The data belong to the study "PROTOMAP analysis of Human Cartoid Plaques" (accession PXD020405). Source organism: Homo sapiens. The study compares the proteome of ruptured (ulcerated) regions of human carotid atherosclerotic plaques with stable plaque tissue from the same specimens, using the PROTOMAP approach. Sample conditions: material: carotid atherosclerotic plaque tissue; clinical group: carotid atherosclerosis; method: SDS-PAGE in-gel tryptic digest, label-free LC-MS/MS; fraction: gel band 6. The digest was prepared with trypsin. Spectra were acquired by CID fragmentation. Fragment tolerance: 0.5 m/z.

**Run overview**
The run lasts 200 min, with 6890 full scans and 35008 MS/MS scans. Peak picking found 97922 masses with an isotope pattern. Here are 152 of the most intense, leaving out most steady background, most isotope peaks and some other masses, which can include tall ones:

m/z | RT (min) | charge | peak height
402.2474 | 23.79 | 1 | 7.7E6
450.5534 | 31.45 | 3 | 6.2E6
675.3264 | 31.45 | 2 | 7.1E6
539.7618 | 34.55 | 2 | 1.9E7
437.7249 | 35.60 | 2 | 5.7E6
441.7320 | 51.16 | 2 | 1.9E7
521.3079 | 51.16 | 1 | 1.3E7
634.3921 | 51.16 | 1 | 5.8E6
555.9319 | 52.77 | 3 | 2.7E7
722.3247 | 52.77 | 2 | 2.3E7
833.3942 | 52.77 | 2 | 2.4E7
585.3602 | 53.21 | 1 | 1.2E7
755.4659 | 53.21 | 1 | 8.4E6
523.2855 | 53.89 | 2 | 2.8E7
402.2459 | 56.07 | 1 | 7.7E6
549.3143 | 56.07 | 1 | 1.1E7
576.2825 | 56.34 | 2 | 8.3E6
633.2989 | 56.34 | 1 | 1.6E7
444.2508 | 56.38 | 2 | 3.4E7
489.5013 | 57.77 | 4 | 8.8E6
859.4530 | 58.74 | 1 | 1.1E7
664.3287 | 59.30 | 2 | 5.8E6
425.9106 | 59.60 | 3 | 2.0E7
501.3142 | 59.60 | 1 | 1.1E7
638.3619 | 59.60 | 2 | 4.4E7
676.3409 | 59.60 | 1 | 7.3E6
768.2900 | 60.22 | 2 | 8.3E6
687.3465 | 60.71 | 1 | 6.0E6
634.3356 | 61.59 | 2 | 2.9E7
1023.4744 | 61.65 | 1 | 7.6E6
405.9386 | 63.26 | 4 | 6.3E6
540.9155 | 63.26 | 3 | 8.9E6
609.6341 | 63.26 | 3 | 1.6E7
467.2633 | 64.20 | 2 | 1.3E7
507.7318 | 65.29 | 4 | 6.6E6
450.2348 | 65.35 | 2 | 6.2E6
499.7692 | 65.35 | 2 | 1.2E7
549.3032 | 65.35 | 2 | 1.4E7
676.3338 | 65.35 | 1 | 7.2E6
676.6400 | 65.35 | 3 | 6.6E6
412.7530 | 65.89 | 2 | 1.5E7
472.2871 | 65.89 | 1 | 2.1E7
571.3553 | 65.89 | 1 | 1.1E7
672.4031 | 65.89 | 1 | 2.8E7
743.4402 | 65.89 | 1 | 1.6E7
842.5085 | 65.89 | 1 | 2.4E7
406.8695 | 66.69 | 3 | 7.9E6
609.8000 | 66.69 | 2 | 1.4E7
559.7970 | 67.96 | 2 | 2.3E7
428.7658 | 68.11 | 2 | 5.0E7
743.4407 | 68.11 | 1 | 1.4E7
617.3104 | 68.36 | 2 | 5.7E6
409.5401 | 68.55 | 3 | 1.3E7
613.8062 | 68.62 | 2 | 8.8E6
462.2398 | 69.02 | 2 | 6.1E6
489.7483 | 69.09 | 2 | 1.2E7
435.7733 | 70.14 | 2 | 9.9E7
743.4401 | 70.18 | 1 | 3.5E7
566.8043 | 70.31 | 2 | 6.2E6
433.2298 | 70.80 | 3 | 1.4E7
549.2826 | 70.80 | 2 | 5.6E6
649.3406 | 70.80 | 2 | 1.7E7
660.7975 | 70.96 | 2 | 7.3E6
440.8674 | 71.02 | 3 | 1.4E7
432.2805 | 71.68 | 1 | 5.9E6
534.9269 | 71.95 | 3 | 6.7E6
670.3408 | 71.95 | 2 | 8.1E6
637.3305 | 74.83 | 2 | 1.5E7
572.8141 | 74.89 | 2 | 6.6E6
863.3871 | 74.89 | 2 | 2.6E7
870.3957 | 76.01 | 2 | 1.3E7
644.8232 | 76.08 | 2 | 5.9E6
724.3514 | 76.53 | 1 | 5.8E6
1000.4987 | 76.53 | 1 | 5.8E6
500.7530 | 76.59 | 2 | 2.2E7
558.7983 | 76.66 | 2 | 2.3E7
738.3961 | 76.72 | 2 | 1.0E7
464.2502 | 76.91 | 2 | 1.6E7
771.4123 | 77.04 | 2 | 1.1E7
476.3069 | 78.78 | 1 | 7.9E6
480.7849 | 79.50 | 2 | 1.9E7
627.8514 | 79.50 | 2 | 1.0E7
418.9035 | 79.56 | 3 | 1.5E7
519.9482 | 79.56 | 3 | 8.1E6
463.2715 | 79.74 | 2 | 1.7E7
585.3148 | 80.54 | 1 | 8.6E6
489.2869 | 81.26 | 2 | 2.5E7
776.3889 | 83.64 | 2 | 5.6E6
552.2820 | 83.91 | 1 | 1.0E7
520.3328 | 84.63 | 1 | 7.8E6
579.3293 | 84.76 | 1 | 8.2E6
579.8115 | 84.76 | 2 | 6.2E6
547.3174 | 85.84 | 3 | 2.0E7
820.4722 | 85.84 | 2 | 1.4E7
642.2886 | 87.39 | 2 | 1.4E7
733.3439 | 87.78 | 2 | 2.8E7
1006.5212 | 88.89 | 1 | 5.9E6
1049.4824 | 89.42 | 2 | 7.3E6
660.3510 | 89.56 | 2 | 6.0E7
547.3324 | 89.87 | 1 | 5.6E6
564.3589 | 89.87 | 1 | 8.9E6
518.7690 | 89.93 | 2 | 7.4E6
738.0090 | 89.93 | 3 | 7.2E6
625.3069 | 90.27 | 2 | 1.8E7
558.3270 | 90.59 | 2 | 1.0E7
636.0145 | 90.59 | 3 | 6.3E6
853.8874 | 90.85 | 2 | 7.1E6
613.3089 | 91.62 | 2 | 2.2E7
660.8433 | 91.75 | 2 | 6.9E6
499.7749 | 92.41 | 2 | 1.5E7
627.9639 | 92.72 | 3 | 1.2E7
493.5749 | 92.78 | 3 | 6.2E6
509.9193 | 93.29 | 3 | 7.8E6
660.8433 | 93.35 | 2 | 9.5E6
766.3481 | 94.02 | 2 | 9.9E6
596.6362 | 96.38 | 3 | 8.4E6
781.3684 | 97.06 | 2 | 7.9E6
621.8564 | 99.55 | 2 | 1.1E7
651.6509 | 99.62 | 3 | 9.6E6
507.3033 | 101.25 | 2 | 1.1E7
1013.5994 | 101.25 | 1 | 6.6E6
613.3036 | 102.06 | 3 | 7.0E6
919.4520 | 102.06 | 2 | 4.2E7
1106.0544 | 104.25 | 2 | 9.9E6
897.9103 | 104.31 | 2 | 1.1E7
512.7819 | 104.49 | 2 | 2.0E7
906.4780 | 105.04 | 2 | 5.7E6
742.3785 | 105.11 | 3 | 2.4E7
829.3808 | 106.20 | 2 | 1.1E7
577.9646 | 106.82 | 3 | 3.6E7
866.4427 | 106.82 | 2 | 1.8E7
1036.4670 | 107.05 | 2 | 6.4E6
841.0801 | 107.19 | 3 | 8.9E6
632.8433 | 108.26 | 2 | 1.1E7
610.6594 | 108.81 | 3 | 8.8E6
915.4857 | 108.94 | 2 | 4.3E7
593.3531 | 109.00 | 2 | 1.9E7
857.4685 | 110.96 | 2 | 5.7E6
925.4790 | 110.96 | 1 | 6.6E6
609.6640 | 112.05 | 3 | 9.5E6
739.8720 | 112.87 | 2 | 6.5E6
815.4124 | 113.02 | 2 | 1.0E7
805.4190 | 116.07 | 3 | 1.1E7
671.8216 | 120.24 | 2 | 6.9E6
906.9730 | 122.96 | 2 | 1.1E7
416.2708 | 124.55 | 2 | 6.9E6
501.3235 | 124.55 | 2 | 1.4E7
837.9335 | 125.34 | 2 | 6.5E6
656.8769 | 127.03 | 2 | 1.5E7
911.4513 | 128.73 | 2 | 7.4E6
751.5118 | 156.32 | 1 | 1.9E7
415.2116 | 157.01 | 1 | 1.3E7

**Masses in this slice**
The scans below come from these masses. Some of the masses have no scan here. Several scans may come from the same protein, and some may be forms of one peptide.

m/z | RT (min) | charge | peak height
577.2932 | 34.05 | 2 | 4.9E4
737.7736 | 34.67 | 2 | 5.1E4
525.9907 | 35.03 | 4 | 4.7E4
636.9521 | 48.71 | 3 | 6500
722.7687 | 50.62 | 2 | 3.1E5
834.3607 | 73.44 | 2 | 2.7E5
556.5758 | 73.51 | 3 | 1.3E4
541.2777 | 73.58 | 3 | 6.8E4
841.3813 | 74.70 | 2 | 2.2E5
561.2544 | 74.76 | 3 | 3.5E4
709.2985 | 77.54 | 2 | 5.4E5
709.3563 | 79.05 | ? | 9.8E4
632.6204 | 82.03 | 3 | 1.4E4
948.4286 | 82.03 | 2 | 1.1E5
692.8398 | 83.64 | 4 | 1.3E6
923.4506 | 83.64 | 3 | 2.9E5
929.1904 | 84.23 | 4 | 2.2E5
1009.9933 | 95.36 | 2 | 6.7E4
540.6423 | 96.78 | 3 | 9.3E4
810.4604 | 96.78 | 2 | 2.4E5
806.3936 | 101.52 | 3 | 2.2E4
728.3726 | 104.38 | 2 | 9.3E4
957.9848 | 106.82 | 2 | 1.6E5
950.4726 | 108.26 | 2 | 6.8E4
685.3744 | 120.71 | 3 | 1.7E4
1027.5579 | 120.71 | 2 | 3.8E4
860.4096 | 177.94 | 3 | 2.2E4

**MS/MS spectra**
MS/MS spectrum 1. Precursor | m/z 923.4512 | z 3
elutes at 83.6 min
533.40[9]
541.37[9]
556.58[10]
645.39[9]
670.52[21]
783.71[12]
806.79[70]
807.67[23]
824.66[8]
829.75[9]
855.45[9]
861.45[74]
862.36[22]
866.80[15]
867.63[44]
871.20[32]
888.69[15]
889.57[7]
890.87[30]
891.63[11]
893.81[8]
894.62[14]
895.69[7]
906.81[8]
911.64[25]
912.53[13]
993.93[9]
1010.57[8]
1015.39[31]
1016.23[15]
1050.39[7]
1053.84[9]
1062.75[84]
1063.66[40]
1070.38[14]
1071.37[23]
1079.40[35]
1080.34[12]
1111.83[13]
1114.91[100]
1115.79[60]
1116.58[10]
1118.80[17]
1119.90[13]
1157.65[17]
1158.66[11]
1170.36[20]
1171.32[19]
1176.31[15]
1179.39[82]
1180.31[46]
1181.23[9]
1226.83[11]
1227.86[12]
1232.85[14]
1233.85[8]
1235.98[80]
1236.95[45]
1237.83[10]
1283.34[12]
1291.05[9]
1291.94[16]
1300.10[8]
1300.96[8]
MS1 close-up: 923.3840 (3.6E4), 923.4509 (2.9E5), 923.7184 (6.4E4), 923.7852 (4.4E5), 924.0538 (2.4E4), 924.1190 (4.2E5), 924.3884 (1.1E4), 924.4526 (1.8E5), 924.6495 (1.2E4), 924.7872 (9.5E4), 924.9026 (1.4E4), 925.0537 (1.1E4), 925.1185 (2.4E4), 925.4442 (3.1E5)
Annotation:
ion	m/z
y5	533.40
y6	670.52
y7	783.71
y8	911.64
y10	1111.83
y10^2	556.58
y11	1226.83
y14^2	806.79
y15^2	871.20
y17^2	1015.39
y18^2	1079.40
y19^2	1114.91
y20^2	1179.39
y21^2	1235.98
y22^2	1300.10
y23^3	890.87
b5	541.37
b10	1157.65
b14^2	829.75
b17^2	993.93
b18^2	1050.39
b19^2	1118.80
b20^2	1176.31
b21^2	1232.85
b22^2	1283.34
y8-NH3	894.62
y9 or b9-H2O	1010.57
y8-NH3 isotope	895.69
y8 isotope	912.53
b10 isotope	1158.66
Likeliest peptide: VAQLEAQC[+57.0215]QEPC[+57.0215]KDTVQIHDITGK
Confidence: 99%

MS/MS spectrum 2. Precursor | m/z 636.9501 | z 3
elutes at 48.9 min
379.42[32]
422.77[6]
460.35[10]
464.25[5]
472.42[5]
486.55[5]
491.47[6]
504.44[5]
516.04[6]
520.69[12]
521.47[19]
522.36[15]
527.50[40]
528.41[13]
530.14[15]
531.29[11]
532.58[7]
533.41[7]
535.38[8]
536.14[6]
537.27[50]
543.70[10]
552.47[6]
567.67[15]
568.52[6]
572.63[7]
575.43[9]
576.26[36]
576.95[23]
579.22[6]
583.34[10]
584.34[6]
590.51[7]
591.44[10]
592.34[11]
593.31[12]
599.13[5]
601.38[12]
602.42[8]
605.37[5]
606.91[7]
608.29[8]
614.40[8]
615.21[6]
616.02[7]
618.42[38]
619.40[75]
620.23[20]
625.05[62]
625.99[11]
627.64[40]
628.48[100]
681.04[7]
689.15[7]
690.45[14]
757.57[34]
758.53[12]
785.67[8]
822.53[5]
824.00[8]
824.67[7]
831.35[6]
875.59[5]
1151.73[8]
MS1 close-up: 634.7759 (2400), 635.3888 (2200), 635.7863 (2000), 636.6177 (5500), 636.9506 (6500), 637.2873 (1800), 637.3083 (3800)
Annotation:
ion	m/z
y4	460.35
y7	757.57
y7^2	379.42
y8^2	422.77
y10^2	543.70
y11^2	608.29
b6	530.14
b11^2	576.26
b12^2	625.05
y7 isotope	758.53
Likeliest peptide: AASDGQYENQSPEATSPR picked at isotope +1
Confidence: 50%
Close rivals: something unlisted, probability 50%

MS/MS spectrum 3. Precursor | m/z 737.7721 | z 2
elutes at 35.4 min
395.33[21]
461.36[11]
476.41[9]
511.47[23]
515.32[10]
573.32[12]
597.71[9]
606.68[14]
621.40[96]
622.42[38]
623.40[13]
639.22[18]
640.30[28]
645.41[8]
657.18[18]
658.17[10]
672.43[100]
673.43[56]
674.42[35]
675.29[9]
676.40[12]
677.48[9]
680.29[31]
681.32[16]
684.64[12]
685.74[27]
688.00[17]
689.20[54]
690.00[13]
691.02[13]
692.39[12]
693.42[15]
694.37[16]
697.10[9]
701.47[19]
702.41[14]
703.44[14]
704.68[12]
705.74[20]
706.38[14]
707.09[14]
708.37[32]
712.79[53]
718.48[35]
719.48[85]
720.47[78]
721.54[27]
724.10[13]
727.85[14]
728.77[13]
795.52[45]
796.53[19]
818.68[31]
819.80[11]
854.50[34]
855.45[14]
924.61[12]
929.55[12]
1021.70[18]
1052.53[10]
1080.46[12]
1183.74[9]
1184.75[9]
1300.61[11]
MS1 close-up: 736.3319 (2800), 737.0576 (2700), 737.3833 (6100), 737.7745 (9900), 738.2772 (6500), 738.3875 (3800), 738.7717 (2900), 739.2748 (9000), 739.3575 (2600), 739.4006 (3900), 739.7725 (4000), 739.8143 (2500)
Annotation:
ion	m/z
y3	395.33
y5	621.40
y6	795.52
y7	924.61
y8	1052.53
b5	680.29
b6	854.50
b8	1080.46
b10	1300.61
y5 isotope	622.42
b5 isotope	681.32
y6 isotope	796.53
b6 isotope	855.45
Likeliest peptide: M[+15.9949]DC[+57.0215]QEC[+71.0371]PEGYR
Confidence: 90%

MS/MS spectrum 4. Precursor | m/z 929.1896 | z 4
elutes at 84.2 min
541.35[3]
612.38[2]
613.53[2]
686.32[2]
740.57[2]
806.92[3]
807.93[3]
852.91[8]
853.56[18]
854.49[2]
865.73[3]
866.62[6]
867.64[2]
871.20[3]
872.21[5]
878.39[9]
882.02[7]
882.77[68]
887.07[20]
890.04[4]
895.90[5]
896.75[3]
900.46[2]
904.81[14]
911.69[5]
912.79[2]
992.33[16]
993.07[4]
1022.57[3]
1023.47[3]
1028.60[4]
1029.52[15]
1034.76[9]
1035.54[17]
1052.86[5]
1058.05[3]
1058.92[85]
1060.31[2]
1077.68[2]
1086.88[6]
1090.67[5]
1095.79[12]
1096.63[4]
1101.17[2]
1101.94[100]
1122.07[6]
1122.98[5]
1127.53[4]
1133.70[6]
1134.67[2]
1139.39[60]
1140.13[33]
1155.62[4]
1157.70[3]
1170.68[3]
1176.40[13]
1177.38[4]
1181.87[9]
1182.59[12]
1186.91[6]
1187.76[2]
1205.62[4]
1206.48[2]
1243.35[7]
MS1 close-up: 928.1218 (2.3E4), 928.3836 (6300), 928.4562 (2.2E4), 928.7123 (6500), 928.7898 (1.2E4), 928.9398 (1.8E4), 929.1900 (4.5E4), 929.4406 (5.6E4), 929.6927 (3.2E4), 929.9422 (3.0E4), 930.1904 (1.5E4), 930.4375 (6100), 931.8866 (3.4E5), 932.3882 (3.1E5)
Annotation:
ion	m/z
y26^3	1034.76
y30^3	1181.87
b5	541.35
b6	612.38
b8	900.46
b20^2	1176.40
Likeliest peptide: VAQLEAQC[+57.0215]QEPC[+57.0215]KDTVQIHDITGKDC[+57.0215]QDIANK picked at isotope +1
Confidence: 60%
Close rivals: VAQLEAQC[+57.0215]QEPC[+57.0215]KDTVQ[+0.9840]IHDITGKDC[+57.0215]QDIANK, probability 10%; VAQLEAQC[+57.0215]Q[+0.9840]EPC[+57.0215]KDTVQIHDITGKDC[+57.0215]QDIANK, probability 5%; VAQLEAQC[+57.0215]QEPC[+57.0215]KDTVQIHDITGKDC[+57.0215]QDIAN[+0.9840]K, probability 5%; something unlisted, probability 20%

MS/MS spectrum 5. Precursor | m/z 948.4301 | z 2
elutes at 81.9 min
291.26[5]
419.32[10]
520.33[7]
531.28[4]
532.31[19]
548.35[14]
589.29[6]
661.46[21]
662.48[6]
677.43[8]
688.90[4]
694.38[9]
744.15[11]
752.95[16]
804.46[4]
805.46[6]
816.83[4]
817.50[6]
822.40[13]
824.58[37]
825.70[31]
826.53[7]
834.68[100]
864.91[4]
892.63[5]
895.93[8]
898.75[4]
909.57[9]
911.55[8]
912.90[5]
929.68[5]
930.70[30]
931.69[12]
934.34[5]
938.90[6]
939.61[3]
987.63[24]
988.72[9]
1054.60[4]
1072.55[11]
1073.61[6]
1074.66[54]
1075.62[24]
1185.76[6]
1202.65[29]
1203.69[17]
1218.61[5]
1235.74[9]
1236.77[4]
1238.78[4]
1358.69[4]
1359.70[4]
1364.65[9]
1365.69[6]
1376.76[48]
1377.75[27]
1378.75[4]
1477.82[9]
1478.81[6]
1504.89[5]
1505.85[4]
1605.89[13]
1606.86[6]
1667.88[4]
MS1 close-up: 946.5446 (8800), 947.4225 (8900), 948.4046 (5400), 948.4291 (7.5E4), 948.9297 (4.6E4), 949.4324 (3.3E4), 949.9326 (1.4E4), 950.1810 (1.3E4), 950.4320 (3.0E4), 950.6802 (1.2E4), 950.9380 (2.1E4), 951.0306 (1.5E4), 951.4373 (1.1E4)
Annotation:
ion	m/z
y3	291.26
y4	419.32
y5	532.31
y6	661.46
y7	824.58
y8	987.63
y9	1074.66
y10	1202.65
y11	1376.76
y11^2	688.90
y12	1504.89
y12^2	752.95
y13	1667.88
y13^2	834.68
b4	520.33
b5	694.38
b6	822.40
b7	909.57
b8	1072.55
b9	1235.74
b10	1364.65
b11	1477.82
b12	1605.89
y10-NH3	1185.76
y11-H2O	1358.69
y11-NH3	1359.70
y12-H2O^2	744.15
b5-NH3	677.43
b6-H2O	804.46
b6-NH3	805.46
b8-H2O	1054.60
b9-NH3	1218.61
prec-H2O^2	939.61
y6 isotope	662.48
y8 isotope	988.72
b8 isotope	1073.61
y9 isotope	1075.62
y10 isotope	1203.69
b9 isotope	1236.77
b10 isotope	1365.69
y11 isotope	1377.75
b11 isotope	1478.81
y12 isotope	1505.85
b12 isotope	1606.86
Likeliest peptide: VEYQC[+71.0371]QSYYELQGSK
Confidence: 90%

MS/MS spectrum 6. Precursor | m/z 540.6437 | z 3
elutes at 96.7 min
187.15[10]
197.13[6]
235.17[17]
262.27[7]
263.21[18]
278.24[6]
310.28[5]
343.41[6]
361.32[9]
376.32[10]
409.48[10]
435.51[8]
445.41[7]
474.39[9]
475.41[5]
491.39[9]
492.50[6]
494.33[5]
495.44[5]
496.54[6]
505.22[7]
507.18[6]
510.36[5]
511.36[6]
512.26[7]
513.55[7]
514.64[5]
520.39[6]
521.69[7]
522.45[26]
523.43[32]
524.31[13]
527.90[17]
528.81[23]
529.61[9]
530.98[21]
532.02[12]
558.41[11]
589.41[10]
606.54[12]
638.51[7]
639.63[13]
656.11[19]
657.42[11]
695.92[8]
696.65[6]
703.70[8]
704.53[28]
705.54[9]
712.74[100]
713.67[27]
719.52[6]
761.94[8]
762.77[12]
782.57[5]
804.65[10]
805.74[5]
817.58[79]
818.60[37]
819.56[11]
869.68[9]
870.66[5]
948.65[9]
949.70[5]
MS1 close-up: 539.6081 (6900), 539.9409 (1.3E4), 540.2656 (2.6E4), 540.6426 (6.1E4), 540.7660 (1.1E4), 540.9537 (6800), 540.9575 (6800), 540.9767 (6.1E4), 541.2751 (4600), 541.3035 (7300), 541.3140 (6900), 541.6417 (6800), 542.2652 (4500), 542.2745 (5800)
Annotation:
ion	m/z
y3	343.41
y7	782.57
y8^2	435.51
y11^2	606.54
y12^2	656.11
y13^2	712.74
y14^2	761.94
b2	197.13
b3	310.28
b5	510.36
b6	638.51
b7^2	376.32
b12^2	639.63
Likeliest peptide: PVLVTQISSTNHPVK
Confidence: 99%

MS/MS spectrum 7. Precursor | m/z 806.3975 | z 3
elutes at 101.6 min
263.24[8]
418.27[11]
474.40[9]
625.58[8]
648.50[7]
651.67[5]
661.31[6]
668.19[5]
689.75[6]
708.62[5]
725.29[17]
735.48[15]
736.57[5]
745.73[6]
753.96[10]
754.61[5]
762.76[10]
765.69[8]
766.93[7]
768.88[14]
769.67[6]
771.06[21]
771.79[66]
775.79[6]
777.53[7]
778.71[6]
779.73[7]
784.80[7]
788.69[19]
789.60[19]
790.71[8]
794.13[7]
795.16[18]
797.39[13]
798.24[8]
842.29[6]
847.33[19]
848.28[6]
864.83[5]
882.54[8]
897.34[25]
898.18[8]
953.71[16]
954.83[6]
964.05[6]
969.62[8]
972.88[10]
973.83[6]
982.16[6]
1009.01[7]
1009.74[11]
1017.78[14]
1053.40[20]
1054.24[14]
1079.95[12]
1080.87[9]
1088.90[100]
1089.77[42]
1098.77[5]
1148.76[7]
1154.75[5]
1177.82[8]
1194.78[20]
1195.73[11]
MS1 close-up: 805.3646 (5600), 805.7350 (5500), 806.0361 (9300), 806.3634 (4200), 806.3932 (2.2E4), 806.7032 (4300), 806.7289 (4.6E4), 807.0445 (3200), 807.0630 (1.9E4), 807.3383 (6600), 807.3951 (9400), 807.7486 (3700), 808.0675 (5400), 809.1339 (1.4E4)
Annotation:
ion	m/z
y4	474.40
y6	735.48
y7	882.54
y8	969.62
y16^2	897.34
y17^2	953.71
y19^2	1053.40
y20^2	1088.90
b14^2	725.29
b18^2	972.88
y14-H2O^2	771.06
b15^2 or y21^3	768.88
y18^2 or b10	1017.78
y6 isotope	736.57
Likeliest peptide: LQAAQLPHTGVFGQSFSC[+71.0371]PSDR
Confidence: 90%

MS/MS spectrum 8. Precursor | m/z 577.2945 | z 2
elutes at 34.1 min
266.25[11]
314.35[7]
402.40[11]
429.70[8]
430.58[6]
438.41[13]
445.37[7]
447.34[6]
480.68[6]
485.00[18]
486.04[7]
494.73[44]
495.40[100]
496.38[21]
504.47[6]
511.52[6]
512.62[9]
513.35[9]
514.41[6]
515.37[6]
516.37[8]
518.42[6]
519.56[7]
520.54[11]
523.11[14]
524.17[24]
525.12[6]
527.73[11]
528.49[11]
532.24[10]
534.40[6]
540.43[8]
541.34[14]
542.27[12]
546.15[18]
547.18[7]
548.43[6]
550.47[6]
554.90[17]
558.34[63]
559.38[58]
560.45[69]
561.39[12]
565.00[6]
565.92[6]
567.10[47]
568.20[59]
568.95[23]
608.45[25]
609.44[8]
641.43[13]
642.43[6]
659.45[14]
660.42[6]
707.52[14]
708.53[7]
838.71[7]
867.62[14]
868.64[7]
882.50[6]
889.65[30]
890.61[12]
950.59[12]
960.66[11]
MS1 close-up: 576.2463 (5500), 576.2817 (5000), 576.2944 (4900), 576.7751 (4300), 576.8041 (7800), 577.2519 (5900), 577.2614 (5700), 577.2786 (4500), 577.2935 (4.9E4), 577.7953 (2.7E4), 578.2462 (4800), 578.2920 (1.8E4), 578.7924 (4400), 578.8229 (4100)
Annotation:
ion	m/z
y4	438.41
y5	495.40
y6	608.45
y7	707.52
y8	867.62
y9^2	485.00
y10^2	520.54
b5	447.34
b7	659.45
b10	950.59
b7-H2O	641.43
a6	518.42
prec-H2O^2	568.20
y5 isotope	496.38
y6 isotope	609.44
b7 isotope	660.42
y7 isotope	708.53
y8 isotope	868.64
Likeliest peptide: GGATC[+57.0215]VLGPHGK
Confidence: 99%

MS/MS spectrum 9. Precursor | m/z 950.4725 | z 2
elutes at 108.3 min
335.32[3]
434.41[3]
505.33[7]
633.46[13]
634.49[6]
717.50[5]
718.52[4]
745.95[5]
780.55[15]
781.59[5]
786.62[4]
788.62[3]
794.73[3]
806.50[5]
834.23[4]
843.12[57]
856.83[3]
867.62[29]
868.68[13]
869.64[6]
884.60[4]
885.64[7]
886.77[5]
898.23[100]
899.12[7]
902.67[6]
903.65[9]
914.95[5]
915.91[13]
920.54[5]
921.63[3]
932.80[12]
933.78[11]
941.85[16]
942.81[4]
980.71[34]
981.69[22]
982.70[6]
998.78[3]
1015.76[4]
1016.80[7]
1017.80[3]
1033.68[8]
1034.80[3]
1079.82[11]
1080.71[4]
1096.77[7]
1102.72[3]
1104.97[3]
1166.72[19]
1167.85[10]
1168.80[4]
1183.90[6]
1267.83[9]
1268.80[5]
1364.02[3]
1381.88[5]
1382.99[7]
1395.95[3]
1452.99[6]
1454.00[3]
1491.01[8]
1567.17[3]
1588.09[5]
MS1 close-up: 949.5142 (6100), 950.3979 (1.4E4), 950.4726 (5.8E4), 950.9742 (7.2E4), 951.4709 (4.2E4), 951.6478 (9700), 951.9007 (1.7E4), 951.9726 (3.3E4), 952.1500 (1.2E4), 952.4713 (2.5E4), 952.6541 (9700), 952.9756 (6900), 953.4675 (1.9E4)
Annotation:
ion	m/z
y2	335.32
y3	434.41
y4	505.33
y6	780.55
y7	867.62
y8	980.71
y9	1079.82
y10	1166.72
y12	1381.88
y13	1452.99
b9	920.54
b10	1033.68
b13	1395.95
b7-NH3	717.50
b9-H2O	902.67
b9-NH3	903.65
b10-H2O	1015.76
b10-NH3	1016.80
b11-H2O	1102.72
b6 or y5	633.46
y11 or b12	1267.83
prec-H2O^2	941.85
y6 isotope	781.59
y7 isotope	868.68
b9 isotope	921.63
y8 isotope	981.69
b10-NH3 isotope	1017.80
b10 isotope	1034.80
y9 isotope	1080.71
y10 isotope	1167.85
y13 isotope	1454.00
Likeliest peptide: LGYNANTSVLSFQAVC[+57.0215]R
Confidence: 99%

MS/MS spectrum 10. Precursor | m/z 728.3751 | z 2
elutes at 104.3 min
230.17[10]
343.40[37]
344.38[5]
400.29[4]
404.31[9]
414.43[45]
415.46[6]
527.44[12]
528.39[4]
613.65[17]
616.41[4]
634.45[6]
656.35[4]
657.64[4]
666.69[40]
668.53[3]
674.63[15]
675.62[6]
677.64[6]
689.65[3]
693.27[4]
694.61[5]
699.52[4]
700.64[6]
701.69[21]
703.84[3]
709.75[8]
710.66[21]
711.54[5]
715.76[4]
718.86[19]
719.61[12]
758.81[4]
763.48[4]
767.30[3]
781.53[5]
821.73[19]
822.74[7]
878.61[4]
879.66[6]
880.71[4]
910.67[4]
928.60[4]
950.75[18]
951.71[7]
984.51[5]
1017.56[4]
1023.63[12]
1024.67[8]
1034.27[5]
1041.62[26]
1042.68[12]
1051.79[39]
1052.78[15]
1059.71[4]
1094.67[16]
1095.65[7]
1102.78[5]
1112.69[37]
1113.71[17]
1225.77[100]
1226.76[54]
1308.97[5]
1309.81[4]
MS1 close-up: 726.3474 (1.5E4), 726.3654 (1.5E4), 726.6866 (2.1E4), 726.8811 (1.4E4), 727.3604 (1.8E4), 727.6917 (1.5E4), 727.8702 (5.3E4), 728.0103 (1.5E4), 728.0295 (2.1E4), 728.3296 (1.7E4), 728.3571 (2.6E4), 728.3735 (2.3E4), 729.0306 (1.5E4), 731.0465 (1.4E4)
Annotation: nothing assigned
Likeliest peptide: not identified

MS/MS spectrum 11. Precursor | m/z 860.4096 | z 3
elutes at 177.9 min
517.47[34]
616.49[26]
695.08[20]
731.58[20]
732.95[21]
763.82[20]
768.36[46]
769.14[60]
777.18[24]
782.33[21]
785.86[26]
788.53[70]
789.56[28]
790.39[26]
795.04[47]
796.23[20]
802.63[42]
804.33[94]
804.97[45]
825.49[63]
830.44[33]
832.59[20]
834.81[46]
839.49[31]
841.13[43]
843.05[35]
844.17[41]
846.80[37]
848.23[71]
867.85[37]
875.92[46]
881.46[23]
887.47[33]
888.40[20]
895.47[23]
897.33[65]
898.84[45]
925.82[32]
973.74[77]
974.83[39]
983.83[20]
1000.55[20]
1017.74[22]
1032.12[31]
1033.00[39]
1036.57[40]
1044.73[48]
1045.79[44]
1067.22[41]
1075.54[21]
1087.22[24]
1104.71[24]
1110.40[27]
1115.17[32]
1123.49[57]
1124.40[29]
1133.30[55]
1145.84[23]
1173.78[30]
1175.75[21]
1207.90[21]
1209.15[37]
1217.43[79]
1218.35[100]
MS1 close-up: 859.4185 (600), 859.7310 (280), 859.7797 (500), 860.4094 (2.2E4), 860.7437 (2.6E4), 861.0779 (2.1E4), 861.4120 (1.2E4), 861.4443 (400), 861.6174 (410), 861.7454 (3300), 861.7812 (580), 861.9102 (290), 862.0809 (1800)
Annotation: nothing assigned
Likeliest peptide: unidentified

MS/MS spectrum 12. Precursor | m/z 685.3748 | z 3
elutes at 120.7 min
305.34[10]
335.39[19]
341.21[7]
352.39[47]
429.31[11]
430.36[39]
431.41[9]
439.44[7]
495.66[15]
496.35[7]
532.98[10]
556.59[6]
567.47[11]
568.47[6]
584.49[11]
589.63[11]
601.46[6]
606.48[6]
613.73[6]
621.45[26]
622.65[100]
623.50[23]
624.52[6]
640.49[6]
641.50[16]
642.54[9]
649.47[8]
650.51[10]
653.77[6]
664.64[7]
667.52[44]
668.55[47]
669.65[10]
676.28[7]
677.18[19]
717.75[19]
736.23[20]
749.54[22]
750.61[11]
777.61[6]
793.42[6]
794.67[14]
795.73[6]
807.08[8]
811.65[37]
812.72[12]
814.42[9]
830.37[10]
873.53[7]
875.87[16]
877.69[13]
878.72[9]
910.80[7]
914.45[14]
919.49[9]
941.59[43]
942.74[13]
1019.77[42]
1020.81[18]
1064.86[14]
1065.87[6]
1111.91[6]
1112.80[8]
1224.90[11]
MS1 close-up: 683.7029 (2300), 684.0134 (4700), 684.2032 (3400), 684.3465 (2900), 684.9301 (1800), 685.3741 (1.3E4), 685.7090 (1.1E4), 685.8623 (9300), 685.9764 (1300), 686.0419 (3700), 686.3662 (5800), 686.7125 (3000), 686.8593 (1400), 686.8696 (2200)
Annotation:
ion	m/z
y3	305.34
y6	621.45
y7	749.54
y8	877.69
y8^2	439.44
y12^2	622.65
y14^2	736.23
y16^2	814.42
y18^2	914.45
b6	584.49
b8	811.65
b11	1064.86
b11^2	532.98
b12^2	589.63
b13^2	653.77
b14^2	717.75
b17^2	875.87
b6-NH3	567.47
b8-NH3	794.67
a6	556.59
y7 isotope	750.61
b8-NH3 isotope	795.73
b8 isotope	812.72
b11 isotope	1065.87
Likeliest peptide: LNLSGVNLPGVLQQGC[+57.0215]VSAK
Confidence: 99%

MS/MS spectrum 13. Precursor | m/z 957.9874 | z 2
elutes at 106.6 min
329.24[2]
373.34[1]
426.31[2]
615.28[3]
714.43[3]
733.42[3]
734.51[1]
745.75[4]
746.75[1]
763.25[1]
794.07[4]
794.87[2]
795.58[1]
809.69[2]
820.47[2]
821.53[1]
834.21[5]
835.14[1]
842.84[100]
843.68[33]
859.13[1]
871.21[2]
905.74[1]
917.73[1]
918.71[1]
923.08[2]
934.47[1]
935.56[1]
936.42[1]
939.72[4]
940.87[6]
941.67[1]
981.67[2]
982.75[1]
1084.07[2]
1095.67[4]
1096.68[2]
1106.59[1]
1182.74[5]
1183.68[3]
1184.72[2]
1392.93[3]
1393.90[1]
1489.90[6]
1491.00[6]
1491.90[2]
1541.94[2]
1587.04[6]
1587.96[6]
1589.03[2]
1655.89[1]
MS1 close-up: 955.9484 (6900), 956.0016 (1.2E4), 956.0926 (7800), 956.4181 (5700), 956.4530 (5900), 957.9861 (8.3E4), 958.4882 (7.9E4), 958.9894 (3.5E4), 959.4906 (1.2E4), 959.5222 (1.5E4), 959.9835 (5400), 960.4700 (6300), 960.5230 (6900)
Annotation:
ion	m/z
y7	809.69
y10	1095.67
y11	1182.74
y13	1392.93
y14	1489.90
y14^2	745.75
y15	1587.04
y15^2	794.07
y16^2	842.84
b7	733.42
b8	820.47
b7 isotope	734.51
b8 isotope	821.53
y10 isotope	1096.68
y11 isotope	1183.68
y13 isotope	1393.90
y14 isotope	1491.00
y15 isotope	1587.96
Likeliest peptide: C[+71.0371]GPPPPISNGDTTSFLLK
Confidence: 90%

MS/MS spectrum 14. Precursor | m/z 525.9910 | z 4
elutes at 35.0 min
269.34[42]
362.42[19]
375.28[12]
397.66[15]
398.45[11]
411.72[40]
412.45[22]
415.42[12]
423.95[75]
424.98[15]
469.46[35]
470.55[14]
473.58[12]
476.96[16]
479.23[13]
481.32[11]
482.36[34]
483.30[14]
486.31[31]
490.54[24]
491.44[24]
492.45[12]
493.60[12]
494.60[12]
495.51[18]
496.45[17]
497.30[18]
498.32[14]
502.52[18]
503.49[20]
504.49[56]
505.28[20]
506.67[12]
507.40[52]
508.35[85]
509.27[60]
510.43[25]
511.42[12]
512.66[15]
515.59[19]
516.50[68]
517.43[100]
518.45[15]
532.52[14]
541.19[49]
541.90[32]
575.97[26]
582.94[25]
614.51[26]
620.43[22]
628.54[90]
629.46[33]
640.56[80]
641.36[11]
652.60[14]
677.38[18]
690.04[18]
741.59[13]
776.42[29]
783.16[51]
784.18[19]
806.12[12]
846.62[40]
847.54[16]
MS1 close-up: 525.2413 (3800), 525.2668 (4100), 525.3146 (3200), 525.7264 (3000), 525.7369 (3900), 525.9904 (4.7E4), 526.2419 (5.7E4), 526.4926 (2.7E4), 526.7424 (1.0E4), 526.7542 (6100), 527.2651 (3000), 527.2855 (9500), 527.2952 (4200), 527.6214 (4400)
Annotation:
ion	m/z
y5	620.43
y7	846.62
y7^2	423.95
y10^2	582.94
y11^2	640.56
y12^2	690.04
y13^2	783.16
b4^2	269.34
b5^2	362.42
b6^2	411.72
b7^2	469.46
b8^2	512.66
b9^2	541.19
b10^2	628.54
b12^2	741.59
b13^2	806.12
y7 isotope	847.54
Likeliest peptide: HRQDWVDSGC[+71.0371]PEESKEK
Confidence: 90%

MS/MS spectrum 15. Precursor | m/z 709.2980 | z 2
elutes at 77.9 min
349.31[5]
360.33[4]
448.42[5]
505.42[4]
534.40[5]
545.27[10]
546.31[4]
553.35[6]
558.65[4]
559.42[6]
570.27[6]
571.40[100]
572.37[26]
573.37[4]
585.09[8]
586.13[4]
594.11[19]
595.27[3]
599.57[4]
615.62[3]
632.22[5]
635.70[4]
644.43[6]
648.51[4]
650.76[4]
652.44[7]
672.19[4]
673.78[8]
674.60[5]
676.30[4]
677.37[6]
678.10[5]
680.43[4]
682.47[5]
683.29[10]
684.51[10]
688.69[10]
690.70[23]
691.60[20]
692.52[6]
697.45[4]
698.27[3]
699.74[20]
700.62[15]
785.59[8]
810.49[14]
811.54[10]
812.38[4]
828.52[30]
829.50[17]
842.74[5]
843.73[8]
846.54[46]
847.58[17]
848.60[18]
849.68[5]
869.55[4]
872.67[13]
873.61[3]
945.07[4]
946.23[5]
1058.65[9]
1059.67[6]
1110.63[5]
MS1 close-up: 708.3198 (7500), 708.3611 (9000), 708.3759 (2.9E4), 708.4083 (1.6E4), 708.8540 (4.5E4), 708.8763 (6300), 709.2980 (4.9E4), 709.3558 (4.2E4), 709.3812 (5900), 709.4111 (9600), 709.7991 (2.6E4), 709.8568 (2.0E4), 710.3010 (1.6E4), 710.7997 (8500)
Annotation:
ion	m/z
y4	505.42
y5	652.44
y7	848.60
y9	1110.63
b4	570.27
y7 isotope	849.68
Likeliest peptide: FC[+57.0215]DM[+15.9949]PVFENSR
Confidence: 90%

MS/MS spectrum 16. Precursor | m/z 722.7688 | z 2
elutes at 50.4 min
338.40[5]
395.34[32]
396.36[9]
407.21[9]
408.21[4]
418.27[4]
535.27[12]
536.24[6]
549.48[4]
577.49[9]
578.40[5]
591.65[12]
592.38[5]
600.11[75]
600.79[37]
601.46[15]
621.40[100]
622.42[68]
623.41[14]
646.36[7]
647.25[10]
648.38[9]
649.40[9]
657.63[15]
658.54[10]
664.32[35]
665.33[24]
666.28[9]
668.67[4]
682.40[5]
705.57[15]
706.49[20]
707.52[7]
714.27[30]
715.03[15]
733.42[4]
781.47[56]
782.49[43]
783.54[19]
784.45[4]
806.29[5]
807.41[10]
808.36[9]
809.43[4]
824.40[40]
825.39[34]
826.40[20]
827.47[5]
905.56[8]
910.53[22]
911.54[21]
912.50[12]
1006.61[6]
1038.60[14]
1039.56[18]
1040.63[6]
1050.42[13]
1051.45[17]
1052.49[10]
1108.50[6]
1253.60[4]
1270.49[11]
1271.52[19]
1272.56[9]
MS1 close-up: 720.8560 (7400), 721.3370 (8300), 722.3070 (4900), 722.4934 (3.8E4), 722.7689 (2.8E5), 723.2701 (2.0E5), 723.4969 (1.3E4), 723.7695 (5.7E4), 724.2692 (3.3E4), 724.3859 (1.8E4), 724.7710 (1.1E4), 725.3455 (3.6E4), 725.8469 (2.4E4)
Compared with scan 3, this peptide measures about 30.01 Da lighter. Recurring here: that scan's y3 and y5. Shifted by that mass: that scan's b6 to 824.40, b8 to 1050.42, b10 to 1270.49.
Annotation:
ion	m/z
y2	338.40
y3	395.34
y5	621.40
y6	781.47
y7	910.53
y8	1038.60
y9^2	600.11
y10^2	657.63
b3	407.21
b4	535.27
b5	664.32
b6	824.40
b8	1050.42
b10	1270.49
b5-H2O	646.36
b5-NH3	647.25
b6-H2O	806.29
b6-NH3	807.41
b10-NH3	1253.60
y3 isotope	396.36
Likeliest peptide: MDC[+57.0215]QEC[+57.0215]PEGYR
Confidence: 99%

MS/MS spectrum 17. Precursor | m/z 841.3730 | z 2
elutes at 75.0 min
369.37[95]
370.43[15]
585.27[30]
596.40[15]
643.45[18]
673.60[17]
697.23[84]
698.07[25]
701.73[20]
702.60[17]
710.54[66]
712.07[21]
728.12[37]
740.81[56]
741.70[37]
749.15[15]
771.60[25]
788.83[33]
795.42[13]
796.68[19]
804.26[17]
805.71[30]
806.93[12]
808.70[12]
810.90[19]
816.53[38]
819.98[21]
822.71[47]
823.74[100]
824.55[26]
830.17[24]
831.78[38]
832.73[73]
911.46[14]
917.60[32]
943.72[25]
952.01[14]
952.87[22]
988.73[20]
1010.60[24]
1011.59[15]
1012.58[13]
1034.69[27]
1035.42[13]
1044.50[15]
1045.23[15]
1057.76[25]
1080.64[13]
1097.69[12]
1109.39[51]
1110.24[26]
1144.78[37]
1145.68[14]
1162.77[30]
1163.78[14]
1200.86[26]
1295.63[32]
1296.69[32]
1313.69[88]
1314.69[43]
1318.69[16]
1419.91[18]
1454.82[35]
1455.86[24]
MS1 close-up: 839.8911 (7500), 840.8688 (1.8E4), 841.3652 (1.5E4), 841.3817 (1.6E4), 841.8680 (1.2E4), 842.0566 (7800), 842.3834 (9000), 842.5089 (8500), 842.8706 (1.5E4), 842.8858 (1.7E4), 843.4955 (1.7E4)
Annotation:
ion	m/z
y3	369.37
y5	585.27
y6	771.60
y8	943.72
y9	1057.76
y10	1144.78
y11	1318.69
y12	1419.91
y12^2	710.54
b8	911.46
b9	1097.69
b11	1313.69
b9-NH3	1080.64
b11-H2O	1295.63
prec-H2O^2	832.73
y3 isotope	370.43
y10 isotope	1145.68
b11-H2O isotope	1296.69
b11 isotope	1314.69
Likeliest peptide: YVTC[+71.0371]SNGDWSEPPR
Confidence: 90%

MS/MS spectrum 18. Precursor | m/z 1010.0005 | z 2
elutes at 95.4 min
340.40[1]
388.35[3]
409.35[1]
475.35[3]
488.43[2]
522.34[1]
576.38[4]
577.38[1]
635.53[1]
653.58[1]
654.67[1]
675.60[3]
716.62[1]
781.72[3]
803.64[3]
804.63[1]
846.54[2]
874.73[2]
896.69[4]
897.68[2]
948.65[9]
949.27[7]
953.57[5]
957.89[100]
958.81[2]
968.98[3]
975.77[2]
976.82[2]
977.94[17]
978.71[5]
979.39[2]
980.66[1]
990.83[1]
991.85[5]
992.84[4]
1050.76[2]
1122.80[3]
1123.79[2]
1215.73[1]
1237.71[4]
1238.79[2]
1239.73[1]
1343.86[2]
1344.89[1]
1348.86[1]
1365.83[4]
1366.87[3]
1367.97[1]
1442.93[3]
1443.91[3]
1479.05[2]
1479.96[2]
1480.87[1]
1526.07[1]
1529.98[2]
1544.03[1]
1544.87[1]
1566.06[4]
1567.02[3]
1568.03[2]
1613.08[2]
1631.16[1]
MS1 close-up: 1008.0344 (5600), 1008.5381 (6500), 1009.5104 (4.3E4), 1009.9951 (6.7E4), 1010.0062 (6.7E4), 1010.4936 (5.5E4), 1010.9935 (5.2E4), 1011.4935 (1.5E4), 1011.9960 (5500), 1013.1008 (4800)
Annotation:
ion	m/z
y4	388.35
y5	475.35
y6	576.38
y7	675.60
y10	976.82
y14	1479.96
y18^2	953.57
b7	781.72
b8	896.69
y6 isotope	577.38
b8 isotope	897.68
y14 isotope	1480.87
Likeliest peptide: IPEISIQDM[+15.9949]TAQ[+0.9840]VTSPSGK
Confidence: 45%
Close rivals: IPEISIQDM[+15.9949]TAQVTSPSGK picked at isotope +1, probability 30%; IPEISIQ[+0.9840]DM[+15.9949]TAQVTSPSGK, probability 20%

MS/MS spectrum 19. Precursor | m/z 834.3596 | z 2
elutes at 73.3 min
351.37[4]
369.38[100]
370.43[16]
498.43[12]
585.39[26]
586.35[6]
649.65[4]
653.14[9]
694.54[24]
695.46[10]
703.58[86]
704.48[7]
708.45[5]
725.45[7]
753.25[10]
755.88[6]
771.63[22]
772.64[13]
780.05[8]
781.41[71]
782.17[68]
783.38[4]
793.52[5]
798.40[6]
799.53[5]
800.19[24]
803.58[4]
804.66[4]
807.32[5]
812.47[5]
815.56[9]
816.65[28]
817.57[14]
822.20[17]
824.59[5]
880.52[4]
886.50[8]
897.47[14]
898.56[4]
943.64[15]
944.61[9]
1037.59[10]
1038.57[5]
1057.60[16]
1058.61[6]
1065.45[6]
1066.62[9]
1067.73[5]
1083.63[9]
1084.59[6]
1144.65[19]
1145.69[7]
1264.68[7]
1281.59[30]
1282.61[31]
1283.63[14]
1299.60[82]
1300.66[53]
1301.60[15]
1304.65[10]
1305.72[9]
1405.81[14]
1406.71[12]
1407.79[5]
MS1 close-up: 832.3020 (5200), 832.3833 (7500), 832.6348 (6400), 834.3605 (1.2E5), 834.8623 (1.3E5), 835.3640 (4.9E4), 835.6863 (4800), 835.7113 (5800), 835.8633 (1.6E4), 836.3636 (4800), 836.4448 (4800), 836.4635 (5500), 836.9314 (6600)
Relative to scan 17, this peptide measures about 14.03 Da lighter. The peaks in common include that scan's y3, y5, y6, y8, y9 and y10. Moved by the same mass: scan 17's b8 to 897.47, b9 to 1083.63, b11 to 1299.60, y11 to 1304.65, y12 to 1405.81.
Annotation:
ion	m/z
y3	369.38
y4	498.43
y5	585.39
y6	771.63
y7	886.50
y8	943.64
y9	1057.60
y10	1144.65
y11	1304.65
y11^2	653.14
y12	1405.81
y12^2	703.58
y13^2	753.25
b6	725.45
b8	897.47
b9	1083.63
b11	1299.60
y3-H2O	351.37
y12-H2O^2	694.54
b6-NH3	708.45
b8-NH3	880.52
b9-H2O	1065.45
b9-NH3	1066.62
b11-H2O	1281.59
b11-NH3	1282.61
y3 isotope	370.43
y5 isotope	586.35
y6 isotope	772.64
b8 isotope	898.56
y8 isotope	944.61
y9 isotope	1058.61
b9-NH3 isotope	1067.73
b9 isotope	1084.59
y10 isotope	1145.69
b11-NH3 isotope	1283.63
b11 isotope	1300.66
y11 isotope	1305.72
y12 isotope	1406.71
Likeliest peptide: YVTC[+57.0215]SNGDWSEPPR
Confidence: 99%

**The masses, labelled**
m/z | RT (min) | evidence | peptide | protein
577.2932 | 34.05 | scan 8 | GGATC[+57.0215]VLGPHGK | CD93
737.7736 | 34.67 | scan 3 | M[+15.9949]DC[+57.0215]QEC[+71.0371]PEGYR | FLNA
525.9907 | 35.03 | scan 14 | HRQDWVDSGC[+71.0371]PEESKEK | PLXDC2
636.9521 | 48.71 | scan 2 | AASDGQYENQSPEATSPR picked at isotope +1 (uncertain) | TNS1, if the peptide is right
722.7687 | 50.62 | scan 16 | MDC[+57.0215]QEC[+57.0215]PEGYR | FLNA
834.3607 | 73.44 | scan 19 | YVTC[+57.0215]SNGDWSEPPR | CFHR4
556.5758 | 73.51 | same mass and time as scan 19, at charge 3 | YVTC[+57.0215]SNGDWSEPPR | CFHR4
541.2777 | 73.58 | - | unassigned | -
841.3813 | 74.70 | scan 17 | YVTC[+71.0371]SNGDWSEPPR | CFHR4
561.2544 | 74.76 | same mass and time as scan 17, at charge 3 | YVTC[+71.0371]SNGDWSEPPR | CFHR4
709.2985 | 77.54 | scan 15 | FC[+57.0215]DM[+15.9949]PVFENSR | CFHR4
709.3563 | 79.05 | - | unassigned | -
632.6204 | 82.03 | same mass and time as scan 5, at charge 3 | VEYQC[+71.0371]QSYYELQGSK | CFHR4
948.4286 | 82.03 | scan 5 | VEYQC[+71.0371]QSYYELQGSK | CFHR4
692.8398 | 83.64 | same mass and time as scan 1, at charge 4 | VAQLEAQC[+57.0215]QEPC[+57.0215]KDTVQIHDITGK | FGG
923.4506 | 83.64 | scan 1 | VAQLEAQC[+57.0215]QEPC[+57.0215]KDTVQIHDITGK | FGG
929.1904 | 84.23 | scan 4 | VAQLEAQC[+57.0215]QEPC[+57.0215]KDTVQIHDITGKDC[+57.0215]QDIANK picked at isotope +1 (modification uncertain) | FGG
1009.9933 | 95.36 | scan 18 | IPEISIQDM[+15.9949]TAQ[+0.9840]VTSPSGK (modification uncertain) | FLNA
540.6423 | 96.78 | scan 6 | PVLVTQISSTNHPVK | PLXDC2
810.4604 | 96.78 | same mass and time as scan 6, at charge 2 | PVLVTQISSTNHPVK | PLXDC2
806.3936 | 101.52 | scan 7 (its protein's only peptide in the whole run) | LQAAQLPHTGVFGQSFSC[+71.0371]PSDR | CD68 (rests on one peptide)
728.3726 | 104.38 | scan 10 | unassigned | -
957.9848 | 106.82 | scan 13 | C[+71.0371]GPPPPISNGDTTSFLLK | CFHR4 (or a close relative)
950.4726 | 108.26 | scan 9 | LGYNANTSVLSFQAVC[+57.0215]R | CFHR4
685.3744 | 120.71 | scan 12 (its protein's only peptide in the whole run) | LNLSGVNLPGVLQQGC[+57.0215]VSAK | RAPH1 (rests on one peptide)
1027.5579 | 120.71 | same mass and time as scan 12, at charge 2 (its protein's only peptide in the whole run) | LNLSGVNLPGVLQQGC[+57.0215]VSAK | RAPH1 (rests on one peptide)
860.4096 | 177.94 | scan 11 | unassigned | -

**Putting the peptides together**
- Scans 1 and 4: 2 peptides of Fibrinogen gamma chain (FGG, P02679). These scans cover residues 154-185 of its 453 residues.
- Scans 3, 16 and 18: 2 peptides of Filamin-A (FLNA, P21333). These scans cover residues 2166-2184 and 2474-2484 of its 2647 residues.
- Scans 5, 9, 13, 15, 17 and 19: 5 peptides of Complement factor H-related protein 4 (CFHR4, Q92496). These scans cover residues 148-158, 236-264, 458-475 and 552-568 of its 578 residues. 1 of the peptides could also come from a close relative.
- Scans 6 and 14: 2 peptides of Plexin domain-containing protein 2 (PLXDC2, Q6UX71). These scans cover residues 263-277 and 362-378 of its 529 residues.